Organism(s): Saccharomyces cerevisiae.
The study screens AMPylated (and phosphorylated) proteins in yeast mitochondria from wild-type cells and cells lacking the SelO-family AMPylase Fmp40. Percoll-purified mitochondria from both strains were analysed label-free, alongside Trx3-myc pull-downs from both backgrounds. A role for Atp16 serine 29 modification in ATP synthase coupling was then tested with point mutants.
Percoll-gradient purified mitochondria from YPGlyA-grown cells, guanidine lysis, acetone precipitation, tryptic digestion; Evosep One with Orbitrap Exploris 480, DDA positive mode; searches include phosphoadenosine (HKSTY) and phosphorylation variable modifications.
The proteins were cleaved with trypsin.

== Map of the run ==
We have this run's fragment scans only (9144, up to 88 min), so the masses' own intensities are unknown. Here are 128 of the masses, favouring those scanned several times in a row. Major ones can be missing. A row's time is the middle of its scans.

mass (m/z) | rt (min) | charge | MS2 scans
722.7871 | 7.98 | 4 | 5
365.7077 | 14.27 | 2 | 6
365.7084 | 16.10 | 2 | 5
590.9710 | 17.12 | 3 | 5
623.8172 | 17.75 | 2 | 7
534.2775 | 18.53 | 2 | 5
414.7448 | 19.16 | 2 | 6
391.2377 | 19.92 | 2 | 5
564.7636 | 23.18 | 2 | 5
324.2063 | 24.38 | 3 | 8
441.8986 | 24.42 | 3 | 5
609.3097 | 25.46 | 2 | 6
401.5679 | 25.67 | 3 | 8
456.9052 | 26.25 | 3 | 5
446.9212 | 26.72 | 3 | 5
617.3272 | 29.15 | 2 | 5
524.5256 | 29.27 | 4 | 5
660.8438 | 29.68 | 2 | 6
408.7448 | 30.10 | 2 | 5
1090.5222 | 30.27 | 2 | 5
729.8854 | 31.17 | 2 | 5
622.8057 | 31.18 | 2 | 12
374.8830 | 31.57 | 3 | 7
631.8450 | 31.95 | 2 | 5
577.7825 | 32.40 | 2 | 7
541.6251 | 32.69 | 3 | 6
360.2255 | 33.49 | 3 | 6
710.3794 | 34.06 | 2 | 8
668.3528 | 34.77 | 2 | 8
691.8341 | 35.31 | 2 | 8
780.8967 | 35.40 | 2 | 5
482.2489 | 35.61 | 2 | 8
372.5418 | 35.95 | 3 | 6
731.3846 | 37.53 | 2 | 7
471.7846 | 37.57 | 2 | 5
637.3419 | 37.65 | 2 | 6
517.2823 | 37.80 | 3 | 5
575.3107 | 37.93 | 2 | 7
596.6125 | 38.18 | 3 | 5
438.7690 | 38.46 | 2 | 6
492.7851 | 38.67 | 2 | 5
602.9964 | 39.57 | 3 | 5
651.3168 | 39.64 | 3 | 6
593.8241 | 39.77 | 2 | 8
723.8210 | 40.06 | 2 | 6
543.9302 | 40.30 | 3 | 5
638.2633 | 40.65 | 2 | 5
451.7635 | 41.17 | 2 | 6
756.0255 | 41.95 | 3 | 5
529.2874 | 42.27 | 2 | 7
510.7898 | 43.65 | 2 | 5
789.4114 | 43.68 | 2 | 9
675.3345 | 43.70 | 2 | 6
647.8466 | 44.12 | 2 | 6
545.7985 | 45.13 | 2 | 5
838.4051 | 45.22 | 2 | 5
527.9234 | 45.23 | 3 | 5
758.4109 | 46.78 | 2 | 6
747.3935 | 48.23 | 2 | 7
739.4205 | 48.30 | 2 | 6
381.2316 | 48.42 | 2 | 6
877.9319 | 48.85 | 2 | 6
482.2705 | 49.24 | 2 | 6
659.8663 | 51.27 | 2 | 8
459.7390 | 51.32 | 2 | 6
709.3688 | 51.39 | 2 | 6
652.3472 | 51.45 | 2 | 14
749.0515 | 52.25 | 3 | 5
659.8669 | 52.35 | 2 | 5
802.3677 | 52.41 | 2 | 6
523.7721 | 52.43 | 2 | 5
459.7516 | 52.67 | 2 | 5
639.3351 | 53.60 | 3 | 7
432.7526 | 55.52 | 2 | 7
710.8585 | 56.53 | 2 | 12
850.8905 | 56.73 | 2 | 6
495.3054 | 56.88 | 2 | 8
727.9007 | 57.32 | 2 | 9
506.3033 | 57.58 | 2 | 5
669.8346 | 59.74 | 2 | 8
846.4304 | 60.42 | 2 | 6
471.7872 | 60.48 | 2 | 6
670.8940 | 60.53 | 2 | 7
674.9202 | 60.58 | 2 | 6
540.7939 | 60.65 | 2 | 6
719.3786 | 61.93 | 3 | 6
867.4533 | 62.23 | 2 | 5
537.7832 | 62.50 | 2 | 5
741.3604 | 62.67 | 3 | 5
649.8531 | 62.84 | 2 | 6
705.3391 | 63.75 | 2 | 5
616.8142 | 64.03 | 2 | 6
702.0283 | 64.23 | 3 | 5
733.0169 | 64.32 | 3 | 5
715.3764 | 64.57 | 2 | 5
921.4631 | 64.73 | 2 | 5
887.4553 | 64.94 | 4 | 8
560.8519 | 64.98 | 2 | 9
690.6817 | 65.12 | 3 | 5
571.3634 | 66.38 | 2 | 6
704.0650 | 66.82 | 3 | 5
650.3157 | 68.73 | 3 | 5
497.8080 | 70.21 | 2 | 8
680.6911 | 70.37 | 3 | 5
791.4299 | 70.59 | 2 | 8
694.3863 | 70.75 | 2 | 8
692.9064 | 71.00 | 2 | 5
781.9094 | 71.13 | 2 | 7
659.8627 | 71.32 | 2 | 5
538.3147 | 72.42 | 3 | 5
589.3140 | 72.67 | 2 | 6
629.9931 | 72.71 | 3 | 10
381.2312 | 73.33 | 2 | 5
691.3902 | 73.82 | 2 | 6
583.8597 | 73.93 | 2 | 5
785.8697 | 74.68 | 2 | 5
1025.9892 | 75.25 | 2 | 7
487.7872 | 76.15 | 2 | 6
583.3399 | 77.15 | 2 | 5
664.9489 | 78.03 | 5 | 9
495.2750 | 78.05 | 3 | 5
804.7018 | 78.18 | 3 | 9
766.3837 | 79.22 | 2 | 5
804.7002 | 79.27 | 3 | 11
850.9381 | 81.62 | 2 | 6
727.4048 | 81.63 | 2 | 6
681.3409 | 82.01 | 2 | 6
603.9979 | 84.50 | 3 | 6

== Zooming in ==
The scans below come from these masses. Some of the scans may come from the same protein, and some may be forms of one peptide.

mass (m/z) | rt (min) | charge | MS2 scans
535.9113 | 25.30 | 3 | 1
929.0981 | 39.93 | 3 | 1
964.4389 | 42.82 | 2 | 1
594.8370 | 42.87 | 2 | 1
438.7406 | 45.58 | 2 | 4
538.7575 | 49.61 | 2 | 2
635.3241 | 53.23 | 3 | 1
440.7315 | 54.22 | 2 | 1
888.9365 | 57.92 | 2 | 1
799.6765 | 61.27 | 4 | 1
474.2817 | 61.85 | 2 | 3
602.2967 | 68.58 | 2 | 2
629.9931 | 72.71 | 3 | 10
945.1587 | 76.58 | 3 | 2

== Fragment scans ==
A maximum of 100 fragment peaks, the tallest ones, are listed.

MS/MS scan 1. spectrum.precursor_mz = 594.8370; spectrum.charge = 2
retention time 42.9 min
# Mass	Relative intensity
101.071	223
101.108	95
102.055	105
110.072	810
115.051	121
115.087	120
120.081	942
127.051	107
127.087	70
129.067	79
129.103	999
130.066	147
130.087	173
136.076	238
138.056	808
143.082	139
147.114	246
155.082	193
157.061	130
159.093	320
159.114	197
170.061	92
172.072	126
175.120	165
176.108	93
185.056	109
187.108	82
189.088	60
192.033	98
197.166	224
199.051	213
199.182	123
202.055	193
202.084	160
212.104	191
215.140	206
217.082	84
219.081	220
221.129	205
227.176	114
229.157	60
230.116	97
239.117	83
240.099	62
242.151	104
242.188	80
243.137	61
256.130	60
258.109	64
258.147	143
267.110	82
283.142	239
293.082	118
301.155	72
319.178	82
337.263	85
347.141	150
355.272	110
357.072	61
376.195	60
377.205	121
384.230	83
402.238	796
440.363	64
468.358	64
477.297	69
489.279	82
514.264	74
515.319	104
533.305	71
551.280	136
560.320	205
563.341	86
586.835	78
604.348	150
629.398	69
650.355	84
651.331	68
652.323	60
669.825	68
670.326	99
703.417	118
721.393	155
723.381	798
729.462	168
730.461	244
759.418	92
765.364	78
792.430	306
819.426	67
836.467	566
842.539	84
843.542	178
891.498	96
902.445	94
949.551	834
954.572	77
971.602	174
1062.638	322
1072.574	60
Annotation: 101.071 is imm Q; 101.108 is imm K; 129.103 is y1-H2O; 130.087 is y1-NH3; 147.114 is y1; 155.082 is b2-CH4SO; 219.081 is b2; 283.142 is b3-CH4SO; 347.141 is b3; 384.230 is y4-H2O; 402.238 is y4; 515.319 is y5; 729.462 is y7; 842.539 is y8
Best match: AM[Oxidation]QLTLLPGTK, 90%
Protein: Protein adenylyltransferase SelO, mitochondrial (FMP40, Q08968)

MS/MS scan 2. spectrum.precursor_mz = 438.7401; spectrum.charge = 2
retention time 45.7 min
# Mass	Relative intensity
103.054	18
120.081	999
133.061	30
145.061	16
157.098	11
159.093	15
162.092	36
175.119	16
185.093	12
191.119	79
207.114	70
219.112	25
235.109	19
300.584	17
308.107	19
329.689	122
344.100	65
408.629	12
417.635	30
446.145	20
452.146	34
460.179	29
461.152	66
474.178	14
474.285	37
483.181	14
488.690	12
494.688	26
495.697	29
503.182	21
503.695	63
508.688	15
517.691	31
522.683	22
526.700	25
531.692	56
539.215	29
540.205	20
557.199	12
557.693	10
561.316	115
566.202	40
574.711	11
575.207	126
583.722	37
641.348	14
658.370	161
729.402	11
Annotation: 120.081 is imm F; 157.098 is int. PS-CO; 159.093 is imm W; 175.119 is y1; 185.093 is int. PS; 191.119 is a2; 219.112 is b2; 329.689 is y5^2+; 474.285 is y3; 561.316 is y4; 641.348 is y5-NH3; 658.370 is y5; 729.402 is y6
Best match: FAPSWIR, 99%
Protein: Protein adenylyltransferase SelO, mitochondrial (FMP40, Q08968)

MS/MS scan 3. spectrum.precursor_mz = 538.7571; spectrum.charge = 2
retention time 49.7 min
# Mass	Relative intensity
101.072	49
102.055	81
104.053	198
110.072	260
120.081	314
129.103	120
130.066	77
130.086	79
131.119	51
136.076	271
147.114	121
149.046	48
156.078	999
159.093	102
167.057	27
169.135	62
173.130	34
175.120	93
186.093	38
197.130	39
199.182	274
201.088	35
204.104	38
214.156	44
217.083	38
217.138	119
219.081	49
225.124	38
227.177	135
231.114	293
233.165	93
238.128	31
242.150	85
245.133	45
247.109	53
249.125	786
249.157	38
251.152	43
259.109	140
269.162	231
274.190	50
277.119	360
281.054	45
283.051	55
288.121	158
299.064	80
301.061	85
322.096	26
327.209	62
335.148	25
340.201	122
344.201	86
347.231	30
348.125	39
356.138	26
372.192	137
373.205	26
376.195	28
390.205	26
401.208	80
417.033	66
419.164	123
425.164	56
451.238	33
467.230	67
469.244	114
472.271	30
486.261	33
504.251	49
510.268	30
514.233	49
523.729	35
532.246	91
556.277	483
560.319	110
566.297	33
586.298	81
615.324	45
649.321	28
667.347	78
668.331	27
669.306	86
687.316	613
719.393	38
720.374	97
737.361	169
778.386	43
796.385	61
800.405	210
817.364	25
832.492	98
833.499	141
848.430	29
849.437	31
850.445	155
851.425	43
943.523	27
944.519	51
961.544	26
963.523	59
Annotation: 102.055 is a1; 104.053 is imm M; 110.072 is imm H; 120.081 is imm F; 156.078 is y1; 201.088 is int. EA; 217.083 is int. SE; 217.138 is int. IM-CO; 219.081 is int. MS; 245.133 is int. IM; 249.125 is a2; 251.152 is y2-H2O; 259.109 is b2-H2O; 269.162 is y2; 277.119 is b2; 288.121 is int. SEA; 340.201 is y3; 348.125 is int. MSE; 372.192 is b3-H2O; 390.205 is b3; 401.208 is int. SEAL; 419.164 is int. MSEA; 451.238 is y4-H2O; 469.244 is y4; 556.277 is y5; 669.306 is y6-H2O; 687.316 is y6; 800.405 is y7
Best match: EFIMSEALH, 99%
Protein: Protein adenylyltransferase SelO, mitochondrial (FMP40, Q08968)

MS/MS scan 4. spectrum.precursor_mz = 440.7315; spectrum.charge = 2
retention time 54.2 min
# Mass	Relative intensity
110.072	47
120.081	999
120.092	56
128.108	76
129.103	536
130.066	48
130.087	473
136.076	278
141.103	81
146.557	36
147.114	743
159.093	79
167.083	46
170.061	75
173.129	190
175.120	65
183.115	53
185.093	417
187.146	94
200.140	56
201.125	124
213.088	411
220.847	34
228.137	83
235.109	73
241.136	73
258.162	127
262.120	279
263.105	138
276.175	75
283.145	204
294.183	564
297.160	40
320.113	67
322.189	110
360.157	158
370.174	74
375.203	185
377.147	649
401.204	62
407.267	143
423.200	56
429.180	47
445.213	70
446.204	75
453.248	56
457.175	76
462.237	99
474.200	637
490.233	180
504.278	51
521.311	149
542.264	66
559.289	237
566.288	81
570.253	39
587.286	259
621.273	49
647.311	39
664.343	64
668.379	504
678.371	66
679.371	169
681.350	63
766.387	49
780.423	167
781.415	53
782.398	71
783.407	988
Annotation: 120.081 is imm F; 129.103 is y1-H2O; 130.087 is y1-NH3; 147.114 is y1; 185.093 is a2; 200.140 is int. NI-CO; 213.088 is b2; 228.137 is int. NI; 235.109 is int. DF-CO; 262.120 is int. FN; 263.105 is int. DF; 276.175 is y2-H2O; 294.183 is y2; 360.157 is b3; 375.203 is int. FNI; 377.147 is int. DFN; 407.267 is y3; 446.204 is a4; 457.175 is b4-NH3; 474.200 is b4; 490.233 is int. DFNI; 521.311 is y4; 559.289 is a5; 587.286 is b5; 668.379 is y5; 766.387 is y6-NH3; 783.407 is y6
Best match: PDFNIFK, 99%
Protein: Protein adenylyltransferase SelO, mitochondrial (FMP40, Q08968)

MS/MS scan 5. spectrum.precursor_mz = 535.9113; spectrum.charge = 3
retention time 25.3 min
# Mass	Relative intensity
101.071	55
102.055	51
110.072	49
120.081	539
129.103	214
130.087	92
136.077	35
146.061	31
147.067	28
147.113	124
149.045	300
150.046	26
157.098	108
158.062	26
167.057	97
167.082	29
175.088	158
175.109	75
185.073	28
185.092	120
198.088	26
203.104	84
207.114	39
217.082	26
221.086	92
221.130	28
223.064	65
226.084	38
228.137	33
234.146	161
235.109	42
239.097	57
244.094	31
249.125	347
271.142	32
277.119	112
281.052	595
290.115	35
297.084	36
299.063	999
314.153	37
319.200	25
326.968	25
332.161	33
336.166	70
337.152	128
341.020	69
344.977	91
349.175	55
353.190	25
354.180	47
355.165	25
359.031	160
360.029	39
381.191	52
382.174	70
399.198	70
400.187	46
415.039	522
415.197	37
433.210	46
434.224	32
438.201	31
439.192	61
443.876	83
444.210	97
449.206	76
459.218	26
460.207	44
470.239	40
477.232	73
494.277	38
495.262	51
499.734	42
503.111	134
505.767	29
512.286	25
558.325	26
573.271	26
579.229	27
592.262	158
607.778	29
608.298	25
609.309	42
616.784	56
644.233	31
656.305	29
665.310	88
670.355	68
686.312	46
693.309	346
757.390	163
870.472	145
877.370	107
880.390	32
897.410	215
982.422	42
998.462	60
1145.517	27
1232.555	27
Annotation: 102.055 is imm E; 110.072 is imm H; 120.081 is imm F; 129.103 is y1-H2O; 130.087 is y1-NH3; 147.113 is y1; 249.125 is a2; 277.119 is b2; 314.153 is int. PSF-H2O; 319.200 is y3; 332.161 is int. PSF; 433.210 is int. PSFT; 434.224 is y4; 443.876 is y12^3+; 444.210 is y12^3+ isotope; 449.206 is y8^2+; 499.734 is y9^2+; 573.271 is y10^2+; 607.778 is y11-H2O^2+; 616.784 is y11^2+; 656.305 is y12-H2O^2+; 665.310 is y12^2+; 686.312 is y6; 880.390 is y8-NH3; 897.410 is y8; 998.462 is y9; 1145.517 is y10; 1232.555 is y11
Best match: FEPSFTPNHDDTAK, 99%
Protein: Protein adenylyltransferase SelO, mitochondrial (FMP40, Q08968)

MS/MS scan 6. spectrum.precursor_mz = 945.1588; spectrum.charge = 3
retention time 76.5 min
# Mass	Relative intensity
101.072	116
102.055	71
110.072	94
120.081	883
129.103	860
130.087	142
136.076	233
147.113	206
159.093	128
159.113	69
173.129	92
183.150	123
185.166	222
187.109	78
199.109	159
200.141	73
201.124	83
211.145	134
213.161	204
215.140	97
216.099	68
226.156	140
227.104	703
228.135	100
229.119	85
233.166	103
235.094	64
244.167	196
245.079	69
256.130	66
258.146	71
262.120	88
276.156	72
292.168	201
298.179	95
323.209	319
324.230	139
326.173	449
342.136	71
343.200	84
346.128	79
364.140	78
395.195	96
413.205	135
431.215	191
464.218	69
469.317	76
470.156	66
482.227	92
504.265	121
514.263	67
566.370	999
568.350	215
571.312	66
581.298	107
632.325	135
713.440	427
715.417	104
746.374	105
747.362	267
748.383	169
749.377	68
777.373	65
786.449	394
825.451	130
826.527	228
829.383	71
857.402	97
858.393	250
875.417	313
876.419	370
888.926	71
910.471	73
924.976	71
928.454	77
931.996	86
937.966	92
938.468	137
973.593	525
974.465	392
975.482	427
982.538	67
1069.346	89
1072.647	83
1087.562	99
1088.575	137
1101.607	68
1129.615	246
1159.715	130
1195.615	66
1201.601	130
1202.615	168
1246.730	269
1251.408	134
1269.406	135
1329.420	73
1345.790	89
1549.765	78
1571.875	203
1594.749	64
Annotation: 101.072 is imm Q; 102.055 is imm E; 120.081 is imm F; 129.103 is y1-H2O; 130.087 is y1-NH3; 136.076 is imm Y; 147.113 is y1; 258.146 is y2-H2O; 276.156 is y2; 292.168 is b2; 324.230 is int. PLL; 504.265 is y4; 632.325 is y5; 747.362 is y6; 857.402 is y7-H2O; 858.393 is y7-NH3; 875.417 is y7; 888.926 is y15^2+; 974.465 is y8; 1087.562 is y9; 1201.601 is y10; 1202.615 is y10 isotope
Best match: YKPLLLSQNALDEFNLVQDQDLEK, 90%
Protein: Protein adenylyltransferase SelO, mitochondrial (FMP40, Q08968)

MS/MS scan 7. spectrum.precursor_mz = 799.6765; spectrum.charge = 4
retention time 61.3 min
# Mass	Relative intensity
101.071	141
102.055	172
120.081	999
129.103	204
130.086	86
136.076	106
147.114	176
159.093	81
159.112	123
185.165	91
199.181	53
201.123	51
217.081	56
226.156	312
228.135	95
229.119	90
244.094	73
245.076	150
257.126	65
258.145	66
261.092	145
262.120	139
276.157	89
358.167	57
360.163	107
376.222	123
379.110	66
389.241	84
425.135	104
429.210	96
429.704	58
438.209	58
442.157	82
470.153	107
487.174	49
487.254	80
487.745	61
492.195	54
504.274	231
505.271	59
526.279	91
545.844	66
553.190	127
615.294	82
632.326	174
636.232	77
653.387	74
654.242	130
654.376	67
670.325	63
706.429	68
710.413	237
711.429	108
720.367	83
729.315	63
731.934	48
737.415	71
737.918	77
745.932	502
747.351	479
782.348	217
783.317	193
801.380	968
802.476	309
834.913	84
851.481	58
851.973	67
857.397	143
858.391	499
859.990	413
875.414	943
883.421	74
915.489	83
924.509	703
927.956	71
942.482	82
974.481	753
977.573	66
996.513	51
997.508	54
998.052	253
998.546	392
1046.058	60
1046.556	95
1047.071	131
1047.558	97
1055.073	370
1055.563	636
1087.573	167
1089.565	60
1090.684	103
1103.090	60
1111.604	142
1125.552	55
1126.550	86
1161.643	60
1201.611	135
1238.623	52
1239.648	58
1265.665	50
Compared with scan 6, the neutral mass is about 362.22 Da heavier. Recurring here: that scan's y2, y4, y5, y6, y7, y8, y9 and y10. Shifted by that mass: that scan's b2 to 654.376 (b5 here).
Annotation: 101.071 is imm Q; 102.055 is imm E; 120.081 is imm F; 129.103 is y1-H2O; 130.086 is y1-NH3; 136.076 is imm Y; 147.114 is y1; 201.123 is int. LS; 226.156 is b2; 228.135 is int. NL; 229.119 is int. LD; 244.094 is int. QD; 245.076 is int. DE; 258.145 is y2-H2O; 262.120 is int. FN; 276.157 is y2; 376.222 is b6^2+; 389.241 is y3; 429.210 is y7-H2O^2+; 438.209 is y7^2+; 487.745 is y8^2+; 504.274 is y4; 526.279 is b4; 545.844 is b9^2+; 632.326 is y5; 653.387 is b11^2+; 654.376 is b5; 710.413 is b12^2+; 737.415 is b13-NH3^2+; 737.918 is b13-NH3^2+ isotope; 745.932 is b13^2+; 747.351 is y6; 802.476 is b14^2+; 851.481 is b15-NH3^2+; 857.397 is y7-H2O; 858.391 is y7-NH3; 859.990 is b15^2+; 875.414 is y7; 924.509 is b16^2+; 974.481 is y8; 998.052 is b17^2+; 998.546 is b17^2+ isotope; 1046.058 is b18-H2O^2+; 1046.556 is b18-NH3^2+; 1055.073 is b18^2+; 1087.573 is y9; 1090.684 is b9; 1103.090 is b19-NH3^2+; 1111.604 is b19^2+; 1201.611 is y10
Best match: KPHYKPLLLSQNALDEFNLVQDQDLEK, 99%
Protein: Protein adenylyltransferase SelO, mitochondrial (FMP40, Q08968)

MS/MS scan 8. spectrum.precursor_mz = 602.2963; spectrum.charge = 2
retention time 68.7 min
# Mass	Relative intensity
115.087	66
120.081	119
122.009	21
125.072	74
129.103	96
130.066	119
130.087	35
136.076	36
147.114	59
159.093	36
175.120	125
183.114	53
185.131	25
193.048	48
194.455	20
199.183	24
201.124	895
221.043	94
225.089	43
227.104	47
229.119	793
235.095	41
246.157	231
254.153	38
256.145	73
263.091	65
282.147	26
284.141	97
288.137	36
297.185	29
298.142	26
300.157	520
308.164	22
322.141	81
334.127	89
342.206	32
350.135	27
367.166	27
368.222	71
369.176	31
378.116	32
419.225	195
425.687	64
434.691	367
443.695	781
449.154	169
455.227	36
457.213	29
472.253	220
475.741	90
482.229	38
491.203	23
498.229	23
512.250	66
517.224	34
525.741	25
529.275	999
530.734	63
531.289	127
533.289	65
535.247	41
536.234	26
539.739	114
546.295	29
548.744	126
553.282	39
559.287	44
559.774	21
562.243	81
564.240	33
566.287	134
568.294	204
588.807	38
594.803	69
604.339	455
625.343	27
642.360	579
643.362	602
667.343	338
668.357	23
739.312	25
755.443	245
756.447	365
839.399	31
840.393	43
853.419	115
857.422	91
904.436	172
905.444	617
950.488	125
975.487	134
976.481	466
Annotation: 175.120 is y1; 201.124 is a2; 229.119 is b2; 246.157 is y2; 282.147 is b3-H2O; 298.142 is int. PEA; 300.157 is b3; 334.127 is int. LAC[Methylthio]; 449.154 is b4; 455.227 is y4-NH3; 472.253 is y4; 512.250 is y5-NH3; 529.275 is y5; 562.243 is b5; 642.360 is y6; 755.443 is y7; 904.436 is y8; 975.487 is y9
Best match: DLAC[Methylthio]LLGPEAR, 99%
Protein: Protein adenylyltransferase SelO, mitochondrial (FMP40, Q08968)

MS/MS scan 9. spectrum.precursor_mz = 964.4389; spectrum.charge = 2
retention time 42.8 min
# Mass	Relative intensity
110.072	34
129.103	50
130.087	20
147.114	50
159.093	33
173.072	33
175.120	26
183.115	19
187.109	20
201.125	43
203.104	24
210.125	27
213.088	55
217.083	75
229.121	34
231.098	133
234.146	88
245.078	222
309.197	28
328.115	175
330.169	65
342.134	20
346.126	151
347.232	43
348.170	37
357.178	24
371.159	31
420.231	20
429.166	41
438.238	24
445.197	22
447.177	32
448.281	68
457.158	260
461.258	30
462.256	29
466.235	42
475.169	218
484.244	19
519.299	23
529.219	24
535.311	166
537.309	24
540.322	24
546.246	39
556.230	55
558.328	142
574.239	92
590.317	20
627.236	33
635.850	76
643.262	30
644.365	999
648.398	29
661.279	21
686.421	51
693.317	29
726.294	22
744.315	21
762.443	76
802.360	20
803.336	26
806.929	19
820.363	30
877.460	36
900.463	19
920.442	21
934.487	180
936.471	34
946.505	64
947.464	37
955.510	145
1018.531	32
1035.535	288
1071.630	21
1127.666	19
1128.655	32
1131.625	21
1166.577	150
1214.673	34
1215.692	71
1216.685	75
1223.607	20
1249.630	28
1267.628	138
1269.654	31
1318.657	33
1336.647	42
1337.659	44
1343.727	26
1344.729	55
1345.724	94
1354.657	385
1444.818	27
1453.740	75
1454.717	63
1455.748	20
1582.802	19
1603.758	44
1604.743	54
Annotation: 129.103 is y1-H2O; 130.087 is y1-NH3; 147.114 is y1; 183.115 is int. IS-H2O; 187.109 is int. VS; 201.125 is int. IS; 203.104 is int. ET-CO; 213.088 is int. ET-H2O; 217.083 is a2; 229.121 is int. EV; 231.098 is int. ET; 234.146 is y2; 245.078 is b2; 328.115 is b3-H2O; 330.169 is int. TEV; 346.126 is b3; 347.232 is y3; 447.177 is a4; 448.281 is y4; 457.158 is b4-H2O; 475.169 is b4; 535.311 is y5; 546.246 is a5; 556.230 is b5-H2O; 574.239 is b5; 643.262 is b6-H2O; 648.398 is y6; 661.279 is b6; 744.315 is b7-H2O; 762.443 is y7; 877.460 is y8; 934.487 is y9; 1035.535 is y10; 1166.577 is y11; 1267.628 is y12; 1336.647 is y13-H2O; 1337.659 is y13-H2O isotope; 1354.657 is y13; 1453.740 is y14
Best match: DETEVSTMTGDNISTLSK, 90%
Protein: Protein adenylyltransferase SelO, mitochondrial (FMP40, Q08968)

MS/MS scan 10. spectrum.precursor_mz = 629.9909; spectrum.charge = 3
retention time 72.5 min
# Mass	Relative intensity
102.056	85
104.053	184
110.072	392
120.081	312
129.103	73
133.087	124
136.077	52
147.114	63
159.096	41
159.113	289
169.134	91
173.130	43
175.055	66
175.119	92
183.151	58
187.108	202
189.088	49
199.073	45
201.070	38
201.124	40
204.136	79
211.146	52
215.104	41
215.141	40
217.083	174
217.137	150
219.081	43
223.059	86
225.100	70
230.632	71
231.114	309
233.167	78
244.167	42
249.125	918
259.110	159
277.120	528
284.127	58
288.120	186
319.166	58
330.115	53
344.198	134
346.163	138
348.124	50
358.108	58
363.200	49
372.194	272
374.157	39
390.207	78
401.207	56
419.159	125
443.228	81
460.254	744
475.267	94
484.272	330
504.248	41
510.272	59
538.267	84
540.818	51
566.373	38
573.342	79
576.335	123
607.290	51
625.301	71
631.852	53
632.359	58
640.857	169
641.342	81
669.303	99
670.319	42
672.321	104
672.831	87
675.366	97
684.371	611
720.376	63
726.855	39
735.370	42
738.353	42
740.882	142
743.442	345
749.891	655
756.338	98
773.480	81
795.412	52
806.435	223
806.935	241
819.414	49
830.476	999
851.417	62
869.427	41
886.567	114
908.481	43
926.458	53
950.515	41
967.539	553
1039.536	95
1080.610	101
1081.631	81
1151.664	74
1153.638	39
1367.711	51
Compared with scan 3, the neutral mass is about 811.45 Da heavier. The peaks in common include that scan's b2 and b3. Shifted by that mass: that scan's y1 to 967.539 (y9 here), y2 to 1080.610 (y10 here), y3 to 1151.664 (y11 here), y5 to 1367.711 (y13 here).
Annotation: 102.056 is a1; 104.053 is imm M; 110.072 is imm H; 120.081 is imm F; 173.130 is int. SI-CO; 175.119 is y1; 183.151 is int. IP-CO; 189.088 is int. ST; 199.073 is int. SE-H2O; 201.070 is int. MS-H2O; 201.124 is int. SI; 211.146 is int. IP; 217.083 is int. SE; 219.081 is int. MS; 225.100 is int. HS; 230.632 is y4^2+; 249.125 is a2; 259.110 is b2-H2O; 277.120 is b2; 288.120 is int. SEA; 330.115 is int. MSE-H2O; 348.124 is int. MSE; 363.200 is y3; 372.194 is b3-H2O; 390.207 is b3; 401.207 is int. SEAL; 419.159 is int. MSEA; 443.228 is y4-NH3; 460.254 is y4; 475.267 is y9-H2O^2+; 484.272 is y9^2+; 540.818 is y10^2+; 573.342 is y5; 576.335 is y11^2+; 631.852 is y12-H2O^2+; 632.359 is y12-H2O^2+ isotope; 640.857 is y12^2+; 675.366 is y13-H2O^2+; 684.371 is y13^2+; 740.882 is y14-H2O^2+; 743.442 is y7; 749.891 is y14^2+; 806.435 is y15^2+; 806.935 is y15^2+ isotope; 830.476 is y8; 950.515 is y9-NH3; 967.539 is y9; 1080.610 is y10; 1151.664 is y11; 1367.711 is y13
Best match: EFIMSEALHSIGIPSTR, 99%
Protein: Protein adenylyltransferase SelO, mitochondrial (FMP40, Q08968)

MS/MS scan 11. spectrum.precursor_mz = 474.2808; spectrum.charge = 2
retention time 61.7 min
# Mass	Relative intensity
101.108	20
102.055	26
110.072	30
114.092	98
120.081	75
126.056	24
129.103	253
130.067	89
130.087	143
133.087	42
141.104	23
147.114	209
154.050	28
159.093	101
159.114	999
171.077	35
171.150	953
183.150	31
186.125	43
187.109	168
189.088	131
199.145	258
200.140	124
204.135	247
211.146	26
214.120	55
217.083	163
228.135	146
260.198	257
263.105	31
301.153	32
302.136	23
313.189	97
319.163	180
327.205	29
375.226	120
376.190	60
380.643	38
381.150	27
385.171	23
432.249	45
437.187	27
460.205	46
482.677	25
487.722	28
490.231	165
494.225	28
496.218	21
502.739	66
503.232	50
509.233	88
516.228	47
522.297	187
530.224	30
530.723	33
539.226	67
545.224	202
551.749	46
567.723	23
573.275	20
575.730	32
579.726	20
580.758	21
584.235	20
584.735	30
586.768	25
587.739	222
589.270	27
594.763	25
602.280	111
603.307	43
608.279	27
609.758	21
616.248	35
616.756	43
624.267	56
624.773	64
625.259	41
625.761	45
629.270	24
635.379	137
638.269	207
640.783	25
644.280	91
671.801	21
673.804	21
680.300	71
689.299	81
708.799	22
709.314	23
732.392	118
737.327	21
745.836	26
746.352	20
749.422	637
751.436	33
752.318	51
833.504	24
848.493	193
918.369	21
Annotation: 101.108 is imm K; 120.081 is imm F; 129.103 is y1-H2O; 130.087 is y1-NH3; 147.114 is y1; 171.150 is a2; 199.145 is b2; 260.198 is y2; 313.189 is b3; 327.205 is int. VNL; 375.226 is y3; 376.190 is int. LFD; 490.231 is int. NLFD; 522.297 is y4; 635.379 is y5; 732.392 is y6-NH3; 749.422 is y6; 848.493 is y7
Best match: VVNLFDLK, 99%
Protein: Protein adenylyltransferase SelO, mitochondrial (FMP40, Q08968)

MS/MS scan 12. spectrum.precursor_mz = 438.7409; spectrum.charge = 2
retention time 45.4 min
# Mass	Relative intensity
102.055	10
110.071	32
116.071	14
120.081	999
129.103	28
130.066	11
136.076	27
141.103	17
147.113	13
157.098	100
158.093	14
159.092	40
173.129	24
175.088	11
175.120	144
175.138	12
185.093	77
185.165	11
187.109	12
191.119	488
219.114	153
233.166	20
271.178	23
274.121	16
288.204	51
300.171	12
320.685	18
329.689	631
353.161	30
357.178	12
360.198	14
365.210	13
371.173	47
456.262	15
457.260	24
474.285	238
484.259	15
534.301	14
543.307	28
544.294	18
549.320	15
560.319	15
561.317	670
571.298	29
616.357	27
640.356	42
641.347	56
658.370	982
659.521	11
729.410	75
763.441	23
The same precursor as scan 2 and at about the same time. Recurring here: that scan's b2, y1, y3, y4, y5, y5^2+ and y6.
Annotation: 120.081 is imm F; 157.098 is int. PS-CO; 158.093 is y1-NH3; 159.092 is imm W; 175.120 is y1; 185.093 is int. PS; 191.119 is a2; 219.114 is b2; 271.178 is y2-NH3; 274.121 is int. SW; 288.204 is y2; 300.171 is int. WI; 320.685 is y5-H2O^2+; 329.689 is y5^2+; 353.161 is int. PSW-H2O; 365.210 is y6^2+; 371.173 is int. PSW; 457.260 is y3-NH3; 474.285 is y3; 484.259 is int. PSWI; 543.307 is y4-H2O; 544.294 is y4-NH3; 561.317 is y4; 640.356 is y5-H2O; 641.347 is y5-NH3; 658.370 is y5; 729.410 is y6
Best match: FAPSWIR, 99%
Protein: Protein adenylyltransferase SelO, mitochondrial (FMP40, Q08968)

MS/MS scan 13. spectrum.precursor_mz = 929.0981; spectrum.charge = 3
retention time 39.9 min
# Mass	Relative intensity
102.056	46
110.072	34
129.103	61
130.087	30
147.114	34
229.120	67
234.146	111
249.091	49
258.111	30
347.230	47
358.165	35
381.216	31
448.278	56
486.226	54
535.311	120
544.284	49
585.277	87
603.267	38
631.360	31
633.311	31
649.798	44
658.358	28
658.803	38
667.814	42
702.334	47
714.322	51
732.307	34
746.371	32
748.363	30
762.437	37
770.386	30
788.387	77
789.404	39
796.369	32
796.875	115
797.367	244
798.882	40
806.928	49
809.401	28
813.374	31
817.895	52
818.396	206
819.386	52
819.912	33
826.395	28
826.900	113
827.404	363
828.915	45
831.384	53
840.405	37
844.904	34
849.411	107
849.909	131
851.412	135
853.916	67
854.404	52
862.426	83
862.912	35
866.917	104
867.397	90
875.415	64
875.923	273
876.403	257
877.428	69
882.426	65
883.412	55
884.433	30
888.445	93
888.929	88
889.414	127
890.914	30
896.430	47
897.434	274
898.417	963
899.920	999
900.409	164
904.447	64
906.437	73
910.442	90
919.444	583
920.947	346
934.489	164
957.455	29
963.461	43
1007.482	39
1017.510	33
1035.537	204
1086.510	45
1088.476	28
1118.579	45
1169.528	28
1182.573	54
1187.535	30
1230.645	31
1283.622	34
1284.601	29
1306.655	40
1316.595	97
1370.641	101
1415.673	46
Compared with scan 9, the neutral mass is about 857.41 Da heavier. Recurring here: that scan's y1, y2, y3, y4, y5, y7, y9 and y10.
Annotation: 102.056 is imm E; 129.103 is y1-H2O; 130.087 is y1-NH3; 147.114 is y1; 229.120 is b2; 234.146 is y2; 347.230 is y3; 358.165 is b3; 448.278 is y4; 486.226 is b4; 535.311 is y5; 631.360 is y6-NH3; 633.311 is y12-H2O^2+; 649.798 is b11-H2O^2+; 658.803 is b11^2+; 714.322 is b6; 762.437 is y7; 934.489 is y9; 957.455 is b8; 1017.510 is y10-H2O; 1035.537 is y10; 1086.510 is b9; 1118.579 is y11-CH4SO; 1169.528 is b21^2+; 1182.573 is y11; 1187.535 is b10; 1283.622 is y12; 1306.655 is y13-CH4SO; 1316.595 is b11; 1370.641 is y13; 1415.673 is b12
Best match: IDEQVEKDETEVSTM[Oxidation]TGDNISTLSK, 99%
Protein: Protein adenylyltransferase SelO, mitochondrial (FMP40, Q08968)

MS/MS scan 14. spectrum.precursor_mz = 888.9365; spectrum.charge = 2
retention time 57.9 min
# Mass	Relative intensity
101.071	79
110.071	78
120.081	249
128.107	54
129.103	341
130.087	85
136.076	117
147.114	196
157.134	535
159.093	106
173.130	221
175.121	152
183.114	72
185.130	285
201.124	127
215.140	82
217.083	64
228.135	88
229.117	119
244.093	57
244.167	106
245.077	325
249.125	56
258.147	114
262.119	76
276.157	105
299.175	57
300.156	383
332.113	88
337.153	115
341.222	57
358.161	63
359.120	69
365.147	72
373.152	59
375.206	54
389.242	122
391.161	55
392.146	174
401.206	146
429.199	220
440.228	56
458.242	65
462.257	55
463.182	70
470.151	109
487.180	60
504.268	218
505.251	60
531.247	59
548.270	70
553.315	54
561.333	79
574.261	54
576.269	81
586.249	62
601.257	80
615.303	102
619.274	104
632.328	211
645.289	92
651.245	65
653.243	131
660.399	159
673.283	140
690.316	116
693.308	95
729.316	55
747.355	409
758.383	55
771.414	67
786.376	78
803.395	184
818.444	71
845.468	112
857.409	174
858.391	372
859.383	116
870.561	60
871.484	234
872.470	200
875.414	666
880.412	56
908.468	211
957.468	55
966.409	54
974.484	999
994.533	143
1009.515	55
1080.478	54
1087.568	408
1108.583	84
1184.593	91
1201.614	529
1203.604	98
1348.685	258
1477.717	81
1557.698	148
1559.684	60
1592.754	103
Relative to scan 6, this peptide measures about 1056.60 Da lighter. The peaks in common include that scan's y2, y4, y5, y6, y7, y8, y9 and y10.
Annotation: 101.071 is imm Q; 120.081 is imm F; 129.103 is y1-H2O; 130.087 is y1-NH3; 147.114 is y1; 157.134 is a2; 185.130 is b2; 201.124 is int. LD-CO; 217.083 is int. DE-CO; 228.135 is int. NL; 229.117 is int. LD; 244.093 is int. QD; 245.077 is int. DE; 258.147 is y2-H2O; 262.119 is int. FN; 276.157 is y2; 300.156 is b3; 341.222 is int. LVQ; 358.161 is int. LDE; 359.120 is int. DQD; 373.152 is int. EFN-H2O; 375.206 is int. FNL; 389.242 is y3; 391.161 is int. EFN; 392.146 is int. DEF; 401.206 is a4; 429.199 is b4; 487.180 is int. QDQD; 504.268 is y4; 548.270 is a5; 576.269 is b5; 615.303 is y5-NH3; 632.328 is y5; 673.283 is b6-NH3; 690.316 is b6; 747.355 is y6; 786.376 is b7-NH3; 803.395 is b7; 857.409 is y7-H2O; 858.391 is y7-NH3; 875.414 is y7; 974.484 is y8; 1087.568 is y9; 1184.593 is y10-NH3; 1201.614 is y10; 1348.685 is y11; 1477.717 is y12; 1592.754 is y13
Best match: ALDEFNLVQDQDLEK, 99%
Protein: Protein adenylyltransferase SelO, mitochondrial (FMP40, Q08968)

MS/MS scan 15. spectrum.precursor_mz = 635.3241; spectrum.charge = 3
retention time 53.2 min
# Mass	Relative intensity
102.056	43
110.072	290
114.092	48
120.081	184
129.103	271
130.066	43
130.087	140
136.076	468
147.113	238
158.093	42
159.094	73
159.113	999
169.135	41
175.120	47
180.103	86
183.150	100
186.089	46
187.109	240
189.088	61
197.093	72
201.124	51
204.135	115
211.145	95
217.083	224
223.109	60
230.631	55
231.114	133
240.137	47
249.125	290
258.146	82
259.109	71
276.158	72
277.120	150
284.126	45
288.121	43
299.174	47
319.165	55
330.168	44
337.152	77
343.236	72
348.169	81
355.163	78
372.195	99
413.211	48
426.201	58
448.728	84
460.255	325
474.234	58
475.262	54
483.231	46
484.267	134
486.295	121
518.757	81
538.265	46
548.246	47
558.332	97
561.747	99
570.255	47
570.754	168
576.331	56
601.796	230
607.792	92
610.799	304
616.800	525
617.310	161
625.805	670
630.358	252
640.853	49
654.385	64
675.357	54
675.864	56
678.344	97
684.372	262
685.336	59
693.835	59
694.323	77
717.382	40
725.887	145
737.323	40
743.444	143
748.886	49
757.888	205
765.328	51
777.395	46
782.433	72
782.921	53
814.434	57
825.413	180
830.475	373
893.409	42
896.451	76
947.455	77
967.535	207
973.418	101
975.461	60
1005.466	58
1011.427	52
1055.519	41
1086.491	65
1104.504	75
Against scan 10, the neutral mass is about 16.00 Da heavier. Recurring here: that scan's y4^2+, y7, y8, y9, y9^2+, y11^2+, y12^2+ and y13^2+. Shifted by that mass, divided by the ion's charge: that scan's y14^2+ to 757.888, y15^2+ to 814.434.
Annotation: 102.056 is a1; 110.072 is imm H; 120.081 is imm F; 158.093 is y1-NH3; 175.120 is y1; 230.631 is y4^2+; 240.137 is int. SIG-H2O; 249.125 is a2; 258.146 is int. SIG; 259.109 is b2-H2O; 277.120 is b2; 288.121 is int. SEA; 372.195 is b3-H2O; 460.255 is y4; 475.262 is y9-H2O^2+; 484.267 is y9^2+; 576.331 is y11^2+; 630.358 is y6; 640.853 is y12^2+; 675.357 is y13-H2O^2+; 675.864 is y13-NH3^2+; 684.372 is y13^2+; 725.887 is y14-CH4SO^2+; 743.444 is y7; 748.886 is y14-H2O^2+; 757.888 is y14^2+; 782.433 is y15-CH4SO^2+; 814.434 is y15^2+; 830.475 is y8; 967.535 is y9
Best match: EFIM[Oxidation]SEALHSIGIPSTR, 99%
Protein: Protein adenylyltransferase SelO, mitochondrial (FMP40, Q08968)

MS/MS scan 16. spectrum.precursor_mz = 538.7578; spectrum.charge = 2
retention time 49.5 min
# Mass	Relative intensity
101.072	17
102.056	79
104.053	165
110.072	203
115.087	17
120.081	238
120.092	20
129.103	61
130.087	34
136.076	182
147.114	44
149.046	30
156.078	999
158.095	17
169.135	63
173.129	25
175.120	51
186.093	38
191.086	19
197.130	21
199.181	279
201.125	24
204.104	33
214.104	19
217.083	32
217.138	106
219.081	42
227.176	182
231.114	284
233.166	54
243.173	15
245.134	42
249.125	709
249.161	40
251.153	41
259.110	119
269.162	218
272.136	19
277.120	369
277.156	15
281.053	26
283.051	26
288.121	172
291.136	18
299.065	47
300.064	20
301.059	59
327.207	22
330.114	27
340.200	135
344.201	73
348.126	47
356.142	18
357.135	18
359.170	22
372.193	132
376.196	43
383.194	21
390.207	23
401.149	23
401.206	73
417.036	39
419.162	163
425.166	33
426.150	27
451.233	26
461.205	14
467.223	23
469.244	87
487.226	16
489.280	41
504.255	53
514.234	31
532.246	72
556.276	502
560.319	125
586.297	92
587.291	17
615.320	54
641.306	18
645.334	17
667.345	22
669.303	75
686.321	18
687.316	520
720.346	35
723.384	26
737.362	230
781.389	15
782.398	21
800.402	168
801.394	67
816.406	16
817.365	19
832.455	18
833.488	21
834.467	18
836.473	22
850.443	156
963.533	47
The same precursor as scan 3 and at about the same time. Shared peaks include scan 3's b3, y1, y2, y3, y4, y5, y6 and y7.
Annotation: 102.056 is a1; 104.053 is imm M; 110.072 is imm H; 120.081 is imm F; 156.078 is y1; 191.086 is int. MS-CO; 217.083 is int. SE; 217.138 is int. IM-CO; 219.081 is int. MS; 245.134 is int. IM; 249.125 is a2; 251.153 is y2-H2O; 259.110 is b2-H2O; 269.162 is y2; 277.120 is b2; 288.121 is int. SEA; 330.114 is int. MSE-H2O; 340.200 is y3; 348.126 is int. MSE; 372.193 is b3-H2O; 390.207 is b3; 401.206 is int. SEAL; 419.162 is int. MSEA; 451.233 is y4-H2O; 469.244 is y4; 556.276 is y5; 669.303 is y6-H2O; 687.316 is y6; 782.398 is y7-H2O; 800.402 is y7
Best match: EFIMSEALH, 99%
Protein: Protein adenylyltransferase SelO, mitochondrial (FMP40, Q08968)

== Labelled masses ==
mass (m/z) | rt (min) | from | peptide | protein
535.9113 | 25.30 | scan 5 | FEPSFTPNHDDTAK | FMP40
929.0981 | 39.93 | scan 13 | IDEQVEKDETEVSTM[Oxidation]TGDNISTLSK | FMP40
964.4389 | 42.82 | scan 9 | DETEVSTMTGDNISTLSK | FMP40
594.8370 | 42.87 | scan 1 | AM[Oxidation]QLTLLPGTK | FMP40
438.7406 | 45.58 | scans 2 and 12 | FAPSWIR | FMP40
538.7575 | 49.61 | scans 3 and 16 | EFIMSEALH | FMP40
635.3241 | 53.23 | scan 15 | EFIM[Oxidation]SEALHSIGIPSTR | FMP40
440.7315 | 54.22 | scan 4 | PDFNIFK | FMP40
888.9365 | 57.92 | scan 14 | ALDEFNLVQDQDLEK | FMP40
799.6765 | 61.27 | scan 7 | KPHYKPLLLSQNALDEFNLVQDQDLEK | FMP40
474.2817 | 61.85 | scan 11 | VVNLFDLK | FMP40
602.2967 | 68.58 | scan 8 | DLAC[Methylthio]LLGPEAR | FMP40
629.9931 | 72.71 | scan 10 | EFIMSEALHSIGIPSTR | FMP40
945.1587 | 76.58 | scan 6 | YKPLLLSQNALDEFNLVQDQDLEK | FMP40

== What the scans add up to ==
- Scans 1, 2, 3, 4, 5, 6, 7, 8, 9, 10, 11, 12, 13, 14, 15 and 16: 13 peptides of Protein adenylyltransferase SelO, mitochondrial (FMP40, Q08968). These scans cover residues 73-99, 136-143, 179-206, 221-227, 265-271, 282-306, 358-371 and 392-402 of its 688 residues.